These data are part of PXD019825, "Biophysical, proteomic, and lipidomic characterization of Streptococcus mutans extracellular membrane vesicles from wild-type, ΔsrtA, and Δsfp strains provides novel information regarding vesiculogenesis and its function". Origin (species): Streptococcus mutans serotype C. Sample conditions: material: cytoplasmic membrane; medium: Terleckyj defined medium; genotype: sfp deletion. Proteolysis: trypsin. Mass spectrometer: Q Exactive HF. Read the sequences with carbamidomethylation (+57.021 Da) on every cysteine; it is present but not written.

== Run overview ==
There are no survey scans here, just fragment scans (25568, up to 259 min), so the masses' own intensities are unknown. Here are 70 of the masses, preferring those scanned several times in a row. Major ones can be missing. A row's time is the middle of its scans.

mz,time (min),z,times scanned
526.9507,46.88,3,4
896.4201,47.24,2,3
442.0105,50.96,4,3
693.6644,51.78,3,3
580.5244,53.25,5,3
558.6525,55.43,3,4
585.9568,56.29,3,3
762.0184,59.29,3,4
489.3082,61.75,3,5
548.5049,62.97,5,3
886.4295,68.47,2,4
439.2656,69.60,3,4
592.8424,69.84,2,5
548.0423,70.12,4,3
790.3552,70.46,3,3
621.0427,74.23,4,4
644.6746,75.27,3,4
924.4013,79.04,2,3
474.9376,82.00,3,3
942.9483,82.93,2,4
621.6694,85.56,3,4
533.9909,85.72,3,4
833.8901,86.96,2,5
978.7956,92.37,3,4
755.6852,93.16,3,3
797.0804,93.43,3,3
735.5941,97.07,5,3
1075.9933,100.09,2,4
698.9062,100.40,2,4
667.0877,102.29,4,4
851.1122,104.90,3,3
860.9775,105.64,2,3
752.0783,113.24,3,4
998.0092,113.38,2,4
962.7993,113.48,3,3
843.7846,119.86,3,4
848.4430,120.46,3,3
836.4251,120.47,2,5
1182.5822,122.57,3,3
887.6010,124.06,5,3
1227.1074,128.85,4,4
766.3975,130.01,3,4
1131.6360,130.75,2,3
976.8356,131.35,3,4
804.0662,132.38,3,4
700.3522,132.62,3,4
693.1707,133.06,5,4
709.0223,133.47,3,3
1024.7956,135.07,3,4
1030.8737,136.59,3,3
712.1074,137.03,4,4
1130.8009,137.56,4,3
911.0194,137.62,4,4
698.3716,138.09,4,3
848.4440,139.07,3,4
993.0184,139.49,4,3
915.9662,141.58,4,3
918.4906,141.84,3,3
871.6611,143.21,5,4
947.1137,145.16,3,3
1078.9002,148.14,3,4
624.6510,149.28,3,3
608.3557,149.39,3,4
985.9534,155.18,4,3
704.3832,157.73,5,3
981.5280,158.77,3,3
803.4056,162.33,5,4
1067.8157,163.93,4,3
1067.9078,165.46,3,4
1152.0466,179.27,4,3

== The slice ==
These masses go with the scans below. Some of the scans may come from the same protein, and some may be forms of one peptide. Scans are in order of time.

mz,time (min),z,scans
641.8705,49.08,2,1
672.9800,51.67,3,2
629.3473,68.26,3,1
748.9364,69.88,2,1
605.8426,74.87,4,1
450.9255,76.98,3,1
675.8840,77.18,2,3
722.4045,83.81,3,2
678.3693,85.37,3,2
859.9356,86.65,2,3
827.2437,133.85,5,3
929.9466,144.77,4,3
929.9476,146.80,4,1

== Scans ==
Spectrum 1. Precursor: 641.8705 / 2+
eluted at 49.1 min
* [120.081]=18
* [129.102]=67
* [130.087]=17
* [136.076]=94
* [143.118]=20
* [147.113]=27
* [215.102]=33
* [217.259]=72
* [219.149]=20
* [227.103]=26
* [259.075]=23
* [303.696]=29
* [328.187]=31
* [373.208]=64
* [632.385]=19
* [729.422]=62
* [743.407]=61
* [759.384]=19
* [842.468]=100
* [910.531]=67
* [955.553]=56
Leading candidate: VDLLVVRDPEK
Chance of being right: 99%
Protein: Universal stress protein (IGS65_009305, A0AAX1K329)
Matched peaks:
* 147.11 = y_1
* 373.21 = y_3
* 743.41 = y_6
* 842.47 = y_7
* 955.55 = y_8
* 215.10 = b_2
* 328.19 = b_3
* 910.53 = b_8
* 129.10 = y_1-H2O
* 130.09 = y_1-NH3
* 227.10 = internal PE

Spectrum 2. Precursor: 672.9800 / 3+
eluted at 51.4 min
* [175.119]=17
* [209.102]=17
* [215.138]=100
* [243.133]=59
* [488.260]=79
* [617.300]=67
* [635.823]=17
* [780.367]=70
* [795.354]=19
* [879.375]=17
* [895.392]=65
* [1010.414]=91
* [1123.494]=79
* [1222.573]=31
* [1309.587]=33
Leading candidate: LEQEAHSVLDDYENQAR
Chance of being right: 99%
Protein: Universal stress protein (IGS65_009305, A0AAX1K329)
Matched peaks:
* 175.12 = y_1
* 488.26 = y_4
* 617.30 = y_5
* 780.37 = y_6
* 895.39 = y_7
* 1010.41 = y_8
* 1123.49 = y_9
* 1222.57 = y_10
* 1309.59 = y_11
* 243.13 = b_2
* 795.35 = b_7
* 879.38 = y_15-NH3++
* 215.14 = a_2
* 209.10 = internal AH

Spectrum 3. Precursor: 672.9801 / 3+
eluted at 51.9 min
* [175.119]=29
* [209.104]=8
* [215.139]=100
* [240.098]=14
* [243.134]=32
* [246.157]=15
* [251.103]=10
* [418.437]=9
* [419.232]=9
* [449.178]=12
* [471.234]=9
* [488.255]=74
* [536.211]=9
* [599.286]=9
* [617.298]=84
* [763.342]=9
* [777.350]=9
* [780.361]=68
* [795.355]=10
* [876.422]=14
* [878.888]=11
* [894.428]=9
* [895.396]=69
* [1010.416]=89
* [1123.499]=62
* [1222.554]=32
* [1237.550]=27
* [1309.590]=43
The same precursor as scan 2. The peaks in common include that scan's y_4, y_5, y_6, y_7, y_8, y_9, y_10 and y_11.
Leading candidate: LEQEAHSVLDDYENQAR
Chance of being right: 99%
Protein: Universal stress protein (IGS65_009305, A0AAX1K329)
Matched peaks:
* 175.12 = y_1
* 246.16 = y_2
* 488.26 = y_4
* 617.30 = y_5
* 780.36 = y_6
* 895.40 = y_7
* 1010.42 = y_8
* 1123.50 = y_9
* 1222.55 = y_10
* 1309.59 = y_11
* 243.13 = b_2
* 795.36 = b_7
* 894.43 = b_8
* 1237.55 = b_11
* 471.23 = y_4-NH3
* 599.29 = y_5-H2O
* 763.34 = y_6-NH3
* 878.89 = y_15-H2O++
* 777.35 = b_7-H2O
* 876.42 = b_8-H2O
* 215.14 = a_2
* 209.10 = internal AH

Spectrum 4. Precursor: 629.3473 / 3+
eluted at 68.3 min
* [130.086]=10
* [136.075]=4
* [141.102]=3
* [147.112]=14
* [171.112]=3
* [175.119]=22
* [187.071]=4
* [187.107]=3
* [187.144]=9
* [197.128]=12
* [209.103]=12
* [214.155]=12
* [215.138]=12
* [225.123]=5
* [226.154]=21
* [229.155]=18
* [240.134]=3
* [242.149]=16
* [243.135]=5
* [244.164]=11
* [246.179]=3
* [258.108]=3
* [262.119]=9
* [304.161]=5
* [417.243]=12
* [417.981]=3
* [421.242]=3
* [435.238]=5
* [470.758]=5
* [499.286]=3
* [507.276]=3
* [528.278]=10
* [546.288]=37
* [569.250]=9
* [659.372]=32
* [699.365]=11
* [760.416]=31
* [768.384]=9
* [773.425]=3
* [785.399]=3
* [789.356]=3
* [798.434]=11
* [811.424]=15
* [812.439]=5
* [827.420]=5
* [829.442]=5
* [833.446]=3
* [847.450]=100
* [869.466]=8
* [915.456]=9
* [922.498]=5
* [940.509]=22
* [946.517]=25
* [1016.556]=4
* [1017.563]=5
Leading candidate: IQKELADAAVSTIEIER
Chance of being right: 99%
Protein: Small ribosomal subunit protein uS3 (rpsC, P59186)
Matched peaks:
* 175.12 = y_1
* 304.16 = y_2
* 417.24 = y_3
* 546.29 = y_4
* 659.37 = y_5
* 760.42 = y_6
* 847.45 = y_7
* 946.52 = y_8
* 1017.56 = y_9
* 242.15 = b_2
* 499.29 = b_4
* 798.43 = b_7
* 869.47 = b_8
* 435.24 = b_8++
* 940.51 = b_9
* 470.76 = b_9++
* 528.28 = y_4-H2O
* 829.44 = y_7-H2O
* 225.12 = b_2-NH3
* 922.50 = b_9-H2O
* 214.16 = a_2
* 171.11 = internal AV
* 187.07 = internal AD
* 187.11 = internal VS
* 187.14 = internal TI-CO
* 197.13 = internal TI-H2O
* 215.14 = internal TI
* 243.14 = internal EL
* 258.11 = internal ADA

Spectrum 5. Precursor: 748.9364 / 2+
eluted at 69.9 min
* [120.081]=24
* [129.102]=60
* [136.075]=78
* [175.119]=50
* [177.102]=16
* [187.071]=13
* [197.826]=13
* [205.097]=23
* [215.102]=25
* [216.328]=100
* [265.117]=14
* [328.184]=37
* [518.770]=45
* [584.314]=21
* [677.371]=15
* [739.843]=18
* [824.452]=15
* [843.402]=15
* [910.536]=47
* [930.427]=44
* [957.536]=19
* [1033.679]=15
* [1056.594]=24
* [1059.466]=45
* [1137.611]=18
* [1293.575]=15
Relative to scan 1, this peptide measures about 214.13 Da heavier. Shared peaks include scan 1's b_2, b_3 and b_8. Moved by the same mass: scan 1's y_6 to 957.54 (y_8 here).
Leading candidate: VDLLVVRDPEKTL
Chance of being right: 90%
Protein: Universal stress protein (IGS65_009305, A0AAX1K329)
Matched peaks:
* 957.54 = y_8
* 215.10 = b_2
* 328.18 = b_3
* 910.54 = b_8

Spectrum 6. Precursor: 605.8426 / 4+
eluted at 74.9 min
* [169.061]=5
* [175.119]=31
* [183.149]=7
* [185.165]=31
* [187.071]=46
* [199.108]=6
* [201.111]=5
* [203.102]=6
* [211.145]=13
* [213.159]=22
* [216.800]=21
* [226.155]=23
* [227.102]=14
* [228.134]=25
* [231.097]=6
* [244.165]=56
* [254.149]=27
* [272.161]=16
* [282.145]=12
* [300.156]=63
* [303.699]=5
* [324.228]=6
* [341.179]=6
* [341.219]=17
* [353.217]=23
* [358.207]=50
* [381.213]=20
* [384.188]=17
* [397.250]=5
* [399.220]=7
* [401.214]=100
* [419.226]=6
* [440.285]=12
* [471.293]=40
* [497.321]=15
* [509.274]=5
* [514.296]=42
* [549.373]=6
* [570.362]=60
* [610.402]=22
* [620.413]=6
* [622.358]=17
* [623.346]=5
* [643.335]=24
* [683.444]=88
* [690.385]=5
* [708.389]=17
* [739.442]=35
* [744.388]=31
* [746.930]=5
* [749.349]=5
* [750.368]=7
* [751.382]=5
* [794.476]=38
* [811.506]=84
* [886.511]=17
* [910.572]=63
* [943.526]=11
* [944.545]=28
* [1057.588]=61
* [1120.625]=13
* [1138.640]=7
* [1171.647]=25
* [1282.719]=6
Leading candidate: VRQIIEFGNPKPLLATEIPER
Chance of being right: 90%
Protein: Universal stress protein (IGS65_009305, A0AAX1K329)
Matched peaks:
* 175.12 = y_1
* 401.21 = y_3
* 201.11 = y_3++
* 514.30 = y_4
* 643.34 = y_5
* 744.39 = y_6
* 1138.64 = y_10
* 497.32 = b_4
* 610.40 = b_5
* 739.44 = b_6
* 886.51 = b_7
* 943.53 = b_8
* 1057.59 = b_9
* 1282.72 = b_11
* 690.39 = b_12++
* 746.93 = b_13++
* 384.19 = y_3-NH3
* 1120.63 = y_10-H2O
* 794.48 = b_14-H2O++
* 324.23 = internal PLL
* 549.37 = internal PKPLL
* 620.41 = internal PKPLLA

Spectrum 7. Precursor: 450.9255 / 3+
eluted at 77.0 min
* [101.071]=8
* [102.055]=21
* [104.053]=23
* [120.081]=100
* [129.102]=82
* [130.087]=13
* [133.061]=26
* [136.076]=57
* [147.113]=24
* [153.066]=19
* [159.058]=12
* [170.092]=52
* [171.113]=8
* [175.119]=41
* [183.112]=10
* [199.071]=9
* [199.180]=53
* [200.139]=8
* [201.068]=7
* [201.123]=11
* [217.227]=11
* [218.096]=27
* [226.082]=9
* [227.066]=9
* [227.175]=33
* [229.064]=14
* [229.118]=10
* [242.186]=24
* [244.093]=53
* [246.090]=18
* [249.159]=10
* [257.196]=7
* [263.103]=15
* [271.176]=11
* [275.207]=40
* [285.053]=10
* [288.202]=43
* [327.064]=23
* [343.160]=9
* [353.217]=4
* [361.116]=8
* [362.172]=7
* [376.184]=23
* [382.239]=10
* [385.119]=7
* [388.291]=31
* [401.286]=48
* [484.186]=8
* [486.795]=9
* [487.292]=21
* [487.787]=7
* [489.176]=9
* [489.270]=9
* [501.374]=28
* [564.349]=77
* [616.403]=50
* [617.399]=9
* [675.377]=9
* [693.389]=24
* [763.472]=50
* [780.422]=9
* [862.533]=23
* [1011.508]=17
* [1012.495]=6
Leading candidate: LLIGSSSEYILR
Chance of being right: 99%
Protein: Universal stress protein (IGS65_009305, A0AAX1K329)
Matched peaks:
* 175.12 = y_1
* 288.20 = y_2
* 401.29 = y_3
* 564.35 = y_4
* 693.39 = y_5
* 780.42 = y_6
* 1011.51 = y_9
* 227.18 = b_2
* 271.18 = y_2-NH3
* 675.38 = y_5-H2O
* 199.18 = a_2
* 102.06 = imm(E)
* 136.08 = imm(Y)

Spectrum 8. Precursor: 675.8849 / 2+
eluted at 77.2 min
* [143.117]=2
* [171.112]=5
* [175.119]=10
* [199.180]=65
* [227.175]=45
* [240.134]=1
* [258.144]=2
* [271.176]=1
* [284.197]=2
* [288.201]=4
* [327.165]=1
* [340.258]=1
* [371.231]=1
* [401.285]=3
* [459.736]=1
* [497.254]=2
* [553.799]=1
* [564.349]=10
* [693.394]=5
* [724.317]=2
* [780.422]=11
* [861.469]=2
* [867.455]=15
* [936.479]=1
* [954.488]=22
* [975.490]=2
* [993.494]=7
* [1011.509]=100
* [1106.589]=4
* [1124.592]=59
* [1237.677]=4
The same neutral mass as scan 7, in a different charge state and at about the same time. Shared peaks include that scan's b_2, y_1, y_2, y_3, y_4, y_5, y_6 and y_9.
Leading candidate: LLIGSSSEYILR
Chance of being right: 99%
Protein: Universal stress protein (IGS65_009305, A0AAX1K329)
Matched peaks:
* 175.12 = y_1
* 288.20 = y_2
* 401.29 = y_3
* 564.35 = y_4
* 693.39 = y_5
* 780.42 = y_6
* 867.46 = y_7
* 954.49 = y_8
* 1011.51 = y_9
* 1124.59 = y_10
* 1237.68 = y_11
* 227.18 = b_2
* 340.26 = b_3
* 271.18 = y_2-NH3
* 936.48 = y_8-H2O
* 993.49 = y_9-H2O
* 497.25 = y_9-H2O++
* 1106.59 = y_10-H2O
* 553.80 = y_10-H2O++
* 199.18 = a_2
* 143.12 = internal IG-CO
* 171.11 = internal IG
* 240.13 = internal IGS-H2O
* 258.14 = internal IGS
* 284.20 = internal LIG
* 371.23 = internal LIGS

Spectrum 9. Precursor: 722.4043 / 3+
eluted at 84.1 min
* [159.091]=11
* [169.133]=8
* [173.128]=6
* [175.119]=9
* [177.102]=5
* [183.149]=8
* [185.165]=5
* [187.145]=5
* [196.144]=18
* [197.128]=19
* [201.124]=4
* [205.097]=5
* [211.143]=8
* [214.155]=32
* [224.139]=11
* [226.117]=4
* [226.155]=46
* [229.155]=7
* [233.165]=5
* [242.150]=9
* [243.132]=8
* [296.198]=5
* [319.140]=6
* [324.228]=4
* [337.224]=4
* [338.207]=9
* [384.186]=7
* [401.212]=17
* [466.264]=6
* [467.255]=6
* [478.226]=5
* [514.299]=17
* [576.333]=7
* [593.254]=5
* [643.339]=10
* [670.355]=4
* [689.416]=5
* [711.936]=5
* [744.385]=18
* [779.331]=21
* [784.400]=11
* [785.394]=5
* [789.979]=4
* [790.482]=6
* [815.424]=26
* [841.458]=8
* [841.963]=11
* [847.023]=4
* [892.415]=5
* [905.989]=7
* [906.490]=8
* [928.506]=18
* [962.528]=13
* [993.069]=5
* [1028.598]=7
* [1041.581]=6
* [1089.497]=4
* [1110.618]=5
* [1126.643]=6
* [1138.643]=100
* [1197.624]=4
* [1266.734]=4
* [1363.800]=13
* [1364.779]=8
Against scan 6, the neutral mass is about 255.15 Da lighter. Shared peaks include scan 6's y_1, y_3, y_4, y_5, y_6 and y_10.
Leading candidate: QIIEFGNPKPLLATEIPER
Chance of being right: 99%
Protein: Universal stress protein (IGS65_009305, A0AAX1K329)
Matched peaks:
* 175.12 = y_1
* 401.21 = y_3
* 514.30 = y_4
* 643.34 = y_5
* 744.39 = y_6
* 815.42 = y_7
* 928.51 = y_8
* 1041.58 = y_9
* 1138.64 = y_10
* 1266.73 = y_11
* 1363.80 = y_12
* 841.46 = y_15++
* 905.99 = y_16++
* 962.53 = y_17++
* 242.15 = b_2
* 384.19 = y_3-NH3
* 224.14 = b_2-H2O
* 337.22 = b_3-H2O
* 338.21 = b_3-NH3
* 466.26 = b_4-H2O
* 467.26 = b_4-NH3
* 670.36 = b_6-H2O
* 784.40 = b_7-H2O
* 785.39 = b_7-NH3
* 214.16 = a_2
* 177.10 = internal FG-CO
* 183.15 = internal PL-CO
* 205.10 = internal FG
* 211.14 = internal PL
* 226.16 = internal PK
* 243.13 = internal IE
* 319.14 = internal FGN
* 324.23 = internal PLL
* 841.96 = y_15++ iso1
* 906.49 = y_16++ iso1
Probably mixed in: VLAEM[+15.9949]TQQGDWIWDESSR [z=3] - y_4 478.23, y_5 593.25, y_6 779.33, y_7 892.42

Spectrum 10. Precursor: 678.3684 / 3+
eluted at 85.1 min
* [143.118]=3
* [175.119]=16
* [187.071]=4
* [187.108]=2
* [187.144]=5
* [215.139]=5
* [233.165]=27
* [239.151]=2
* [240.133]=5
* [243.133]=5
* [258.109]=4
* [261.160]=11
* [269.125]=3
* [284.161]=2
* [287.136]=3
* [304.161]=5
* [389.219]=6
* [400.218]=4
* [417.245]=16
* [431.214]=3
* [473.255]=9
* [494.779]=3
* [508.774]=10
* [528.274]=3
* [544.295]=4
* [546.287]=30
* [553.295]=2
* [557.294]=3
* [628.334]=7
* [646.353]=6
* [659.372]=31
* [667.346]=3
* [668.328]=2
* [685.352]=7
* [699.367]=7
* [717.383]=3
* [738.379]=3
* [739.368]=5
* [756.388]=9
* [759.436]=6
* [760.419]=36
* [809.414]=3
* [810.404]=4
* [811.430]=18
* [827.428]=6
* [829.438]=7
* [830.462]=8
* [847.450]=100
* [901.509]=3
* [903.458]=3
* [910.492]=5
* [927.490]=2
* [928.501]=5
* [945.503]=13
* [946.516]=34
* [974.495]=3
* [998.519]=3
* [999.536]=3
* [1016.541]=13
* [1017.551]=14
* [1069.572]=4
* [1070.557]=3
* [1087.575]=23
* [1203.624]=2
Against scan 4, the neutral mass is about 147.06 Da heavier. Recurring here: scan 4's y_2, y_3, y_4, y_5, y_6, y_7, y_8 and y_9. Shifted by that mass, divided by the ion's charge: scan 4's b_2 to 389.22 (b_3 here), b_4 to 646.35 (b_5 here), b_7 to 945.50 (b_8 here), b_8 to 1016.54 (b_9 here), b_8++ to 508.77 (b_9++ here).
Leading candidate: FIQKELADAAVSTIEIER
Chance of being right: 99%
Protein: Small ribosomal subunit protein uS3 (rpsC, P59186)
Matched peaks:
* 175.12 = y_1
* 304.16 = y_2
* 417.25 = y_3
* 546.29 = y_4
* 659.37 = y_5
* 760.42 = y_6
* 847.45 = y_7
* 946.52 = y_8
* 1017.55 = y_9
* 1203.62 = y_11
* 261.16 = b_2
* 389.22 = b_3
* 646.35 = b_5
* 759.44 = b_6
* 945.50 = b_8
* 473.26 = b_8++
* 1016.54 = b_9
* 508.77 = b_9++
* 1087.58 = b_10
* 544.30 = b_10++
* 287.14 = y_2-NH3
* 400.22 = y_3-NH3
* 528.27 = y_4-H2O
* 829.44 = y_7-H2O
* 928.50 = y_8-H2O
* 927.49 = b_8-H2O
* 1069.57 = b_10-H2O
* 1070.56 = b_10-NH3
* 233.17 = a_2
* 187.07 = internal AD
* 187.11 = internal VS
* 187.14 = internal TI-CO
* 215.14 = internal TI
* 243.13 = internal EL
* 258.11 = internal ADA
* 431.21 = internal STIE

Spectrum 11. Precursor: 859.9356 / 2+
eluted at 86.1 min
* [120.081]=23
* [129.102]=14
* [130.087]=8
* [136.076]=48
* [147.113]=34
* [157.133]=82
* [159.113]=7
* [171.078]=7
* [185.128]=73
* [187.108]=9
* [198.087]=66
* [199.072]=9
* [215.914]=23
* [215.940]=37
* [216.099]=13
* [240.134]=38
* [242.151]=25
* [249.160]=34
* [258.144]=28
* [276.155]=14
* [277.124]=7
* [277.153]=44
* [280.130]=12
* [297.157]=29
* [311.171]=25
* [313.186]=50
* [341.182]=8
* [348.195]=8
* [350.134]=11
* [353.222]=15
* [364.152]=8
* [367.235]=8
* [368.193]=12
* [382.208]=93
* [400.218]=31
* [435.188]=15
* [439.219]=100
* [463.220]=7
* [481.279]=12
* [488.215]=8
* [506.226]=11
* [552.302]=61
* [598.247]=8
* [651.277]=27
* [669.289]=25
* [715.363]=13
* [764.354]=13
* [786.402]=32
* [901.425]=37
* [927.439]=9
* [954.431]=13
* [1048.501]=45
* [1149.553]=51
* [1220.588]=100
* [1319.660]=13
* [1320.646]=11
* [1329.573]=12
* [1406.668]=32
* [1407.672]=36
Leading candidate: ALQSVATFDAYIYEK
Chance of being right: 99%
Protein: Universal stress protein (IGS65_009305, A0AAX1K329)
Matched peaks:
* 147.11 = y_1
* 276.16 = y_2
* 439.22 = y_3
* 552.30 = y_4
* 715.36 = y_5
* 786.40 = y_6
* 901.43 = y_7
* 1048.50 = y_8
* 1149.55 = y_9
* 1220.59 = y_10
* 1319.66 = y_11
* 1406.67 = y_12
* 185.13 = b_2
* 313.19 = b_3
* 400.22 = b_4
* 129.10 = y_1-H2O
* 130.09 = y_1-NH3
* 258.14 = y_2-H2O
* 382.21 = b_4-H2O
* 481.28 = b_5-H2O
* 157.13 = a_2
* 159.11 = internal SV-CO
* 187.11 = internal SV
* 198.09 = internal QS-H2O
* 216.10 = internal QS
* 242.15 = internal LQ
* 249.16 = internal YI-CO
* 277.15 = internal YI
* 350.13 = internal DAY
* 364.15 = internal TFD
* 435.19 = internal ATFD
* 463.22 = internal DAYI
* 120.08 = imm(F)
* 136.08 = imm(Y)
* 1407.67 = y_12 iso1

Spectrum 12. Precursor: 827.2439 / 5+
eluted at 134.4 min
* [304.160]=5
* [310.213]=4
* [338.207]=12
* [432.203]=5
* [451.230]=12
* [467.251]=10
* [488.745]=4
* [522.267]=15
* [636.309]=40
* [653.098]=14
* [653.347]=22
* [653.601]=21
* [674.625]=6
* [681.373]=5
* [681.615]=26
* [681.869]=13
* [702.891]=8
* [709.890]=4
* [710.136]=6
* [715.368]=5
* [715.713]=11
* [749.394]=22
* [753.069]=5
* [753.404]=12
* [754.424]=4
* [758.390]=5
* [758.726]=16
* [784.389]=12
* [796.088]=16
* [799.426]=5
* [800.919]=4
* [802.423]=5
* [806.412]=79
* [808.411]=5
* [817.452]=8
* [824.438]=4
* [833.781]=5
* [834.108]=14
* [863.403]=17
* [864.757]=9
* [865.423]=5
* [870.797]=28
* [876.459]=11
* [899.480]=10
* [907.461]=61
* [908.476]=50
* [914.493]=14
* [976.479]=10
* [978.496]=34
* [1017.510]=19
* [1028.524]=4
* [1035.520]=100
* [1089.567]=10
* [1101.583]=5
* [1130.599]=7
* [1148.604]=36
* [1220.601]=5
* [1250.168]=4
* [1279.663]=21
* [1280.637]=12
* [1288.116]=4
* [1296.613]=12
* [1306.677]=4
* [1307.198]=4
Leading candidate: QIIEFGNPKPLLATEIPEREHVDLIMLGATGLNAFER
Chance of being right: 90%
Protein: Universal stress protein (IGS65_009305, A0AAX1K329)
Matched peaks:
* 304.16 = y_2
* 451.23 = y_3
* 522.27 = y_4
* 636.31 = y_5
* 749.39 = y_6
* 806.41 = y_7
* 907.46 = y_8
* 978.50 = y_9
* 1035.52 = y_10
* 1148.60 = y_11
* 1279.66 = y_12
* 753.40 = y_14++
* 876.46 = b_23+++
* 1017.51 = y_10-H2O
* 1130.60 = y_11-H2O
* 338.21 = b_3-NH3
* 467.25 = b_4-NH3
* 784.39 = b_7-H2O
* 702.89 = b_13-NH3++
* 817.45 = b_15-H2O++

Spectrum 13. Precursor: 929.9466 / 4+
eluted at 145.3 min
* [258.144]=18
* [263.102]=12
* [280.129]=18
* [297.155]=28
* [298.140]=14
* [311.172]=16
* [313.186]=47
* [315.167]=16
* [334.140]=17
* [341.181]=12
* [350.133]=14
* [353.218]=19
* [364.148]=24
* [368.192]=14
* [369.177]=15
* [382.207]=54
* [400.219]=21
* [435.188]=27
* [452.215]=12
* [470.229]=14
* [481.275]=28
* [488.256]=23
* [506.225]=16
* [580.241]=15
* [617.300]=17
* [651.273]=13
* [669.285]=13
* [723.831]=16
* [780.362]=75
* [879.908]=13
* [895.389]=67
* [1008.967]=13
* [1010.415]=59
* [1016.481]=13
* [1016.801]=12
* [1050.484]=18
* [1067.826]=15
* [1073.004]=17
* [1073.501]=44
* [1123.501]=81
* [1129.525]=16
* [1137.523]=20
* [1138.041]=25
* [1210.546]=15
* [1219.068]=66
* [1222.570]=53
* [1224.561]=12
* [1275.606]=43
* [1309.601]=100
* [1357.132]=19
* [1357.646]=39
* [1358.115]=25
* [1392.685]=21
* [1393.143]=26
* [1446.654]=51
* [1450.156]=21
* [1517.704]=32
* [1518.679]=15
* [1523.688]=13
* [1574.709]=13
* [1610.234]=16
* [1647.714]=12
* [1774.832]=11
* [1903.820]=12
Against scan 3, this peptide measures about 1699.84 Da heavier. Shared peaks include scan 3's y_4, y_5, y_6, y_7, y_8, y_9, y_10 and y_11.
Leading candidate: ALQSVATFDAYIYEKLEQEAHSVLDDYENQAR
Chance of being right: 99%
Protein: Universal stress protein (IGS65_009305, A0AAX1K329)
Matched peaks:
* 488.26 = y_4
* 617.30 = y_5
* 780.36 = y_6
* 895.39 = y_7
* 1010.42 = y_8
* 1123.50 = y_9
* 1222.57 = y_10
* 1309.60 = y_11
* 1446.65 = y_12
* 723.83 = y_12++
* 1517.70 = y_13
* 1903.82 = y_16
* 1008.97 = y_17++
* 1073.00 = y_18++
* 1137.52 = y_19++
* 1219.07 = y_20++
* 1275.61 = y_21++
* 1357.13 = y_22++
* 1450.16 = y_24++
* 1523.69 = y_25++
* 1073.50 = y_27+++
* 313.19 = b_3
* 400.22 = b_4
* 1210.55 = y_20-NH3++
* 382.21 = b_4-H2O
* 481.28 = b_5-H2O
* 258.14 = internal EK
* 263.10 = internal FD
* 297.16 = internal QSV-H2O
* 315.17 = internal QSV
* 334.14 = internal FDA
* 350.13 = internal DAY
* 364.15 = internal TFD
* 435.19 = internal ATFD
* 1357.65 = y_22++ iso1

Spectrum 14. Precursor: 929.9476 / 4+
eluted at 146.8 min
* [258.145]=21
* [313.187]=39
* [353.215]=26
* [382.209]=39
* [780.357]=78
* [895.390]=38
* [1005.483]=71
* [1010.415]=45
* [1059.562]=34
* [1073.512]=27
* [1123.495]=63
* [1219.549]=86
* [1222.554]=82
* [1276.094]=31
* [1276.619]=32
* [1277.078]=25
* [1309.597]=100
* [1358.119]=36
The same precursor as scan 13, but 2 min later. Recurring here: that scan's b_3, y_6, y_7, y_8, y_9, y_10, y_11 and y_27+++.
Leading candidate: ALQSVATFDAYIYEKLEQEAHSVLDDYENQAR
Chance of being right: 90%
Protein: Universal stress protein (IGS65_009305, A0AAX1K329)
Matched peaks:
* 780.36 = y_6
* 895.39 = y_7
* 1010.42 = y_8
* 1123.50 = y_9
* 1222.55 = y_10
* 1309.60 = y_11
* 1073.51 = y_27+++
* 313.19 = b_3
* 382.21 = b_4-H2O
* 258.15 = internal EK

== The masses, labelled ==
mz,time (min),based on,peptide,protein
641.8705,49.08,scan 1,VDLLVVRDPEK,Universal stress protein (A0AAX1K329)
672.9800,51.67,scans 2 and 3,LEQEAHSVLDDYENQAR,Universal stress protein (A0AAX1K329)
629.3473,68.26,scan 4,IQKELADAAVSTIEIER,rpsC
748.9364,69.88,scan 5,VDLLVVRDPEKTL,Universal stress protein (A0AAX1K329)
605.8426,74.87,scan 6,VRQIIEFGNPKPLLATEIPER,Universal stress protein (A0AAX1K329)
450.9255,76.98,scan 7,LLIGSSSEYILR,Universal stress protein (A0AAX1K329)
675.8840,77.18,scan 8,LLIGSSSEYILR,Universal stress protein (A0AAX1K329)
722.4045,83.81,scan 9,QIIEFGNPKPLLATEIPER,Universal stress protein (A0AAX1K329)
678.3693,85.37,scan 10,FIQKELADAAVSTIEIER,rpsC
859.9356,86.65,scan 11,ALQSVATFDAYIYEK,Universal stress protein (A0AAX1K329)
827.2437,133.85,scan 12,QIIEFGNPKPLLATEIPEREHVDLIMLGATGLNAFER,Universal stress protein (A0AAX1K329)
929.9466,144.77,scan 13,ALQSVATFDAYIYEKLEQEAHSVLDDYENQAR,Universal stress protein (A0AAX1K329)
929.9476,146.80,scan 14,ALQSVATFDAYIYEKLEQEAHSVLDDYENQAR,Universal stress protein (A0AAX1K329)

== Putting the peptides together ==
- Scans 1, 2, 3, 5, 6, 7, 8, 9, 11, 12, 13 and 14: 9 peptides of Universal stress protein (IGS65_009305, A0AAX1K329). These scans cover residues 45-76, 83-133 and 137-149 of its 149 residues.
- Scans 4 and 10: 2 peptides of Small ribosomal subunit protein uS3 (rpsC, P59186). These scans cover residues 41-58 of its 217 residues.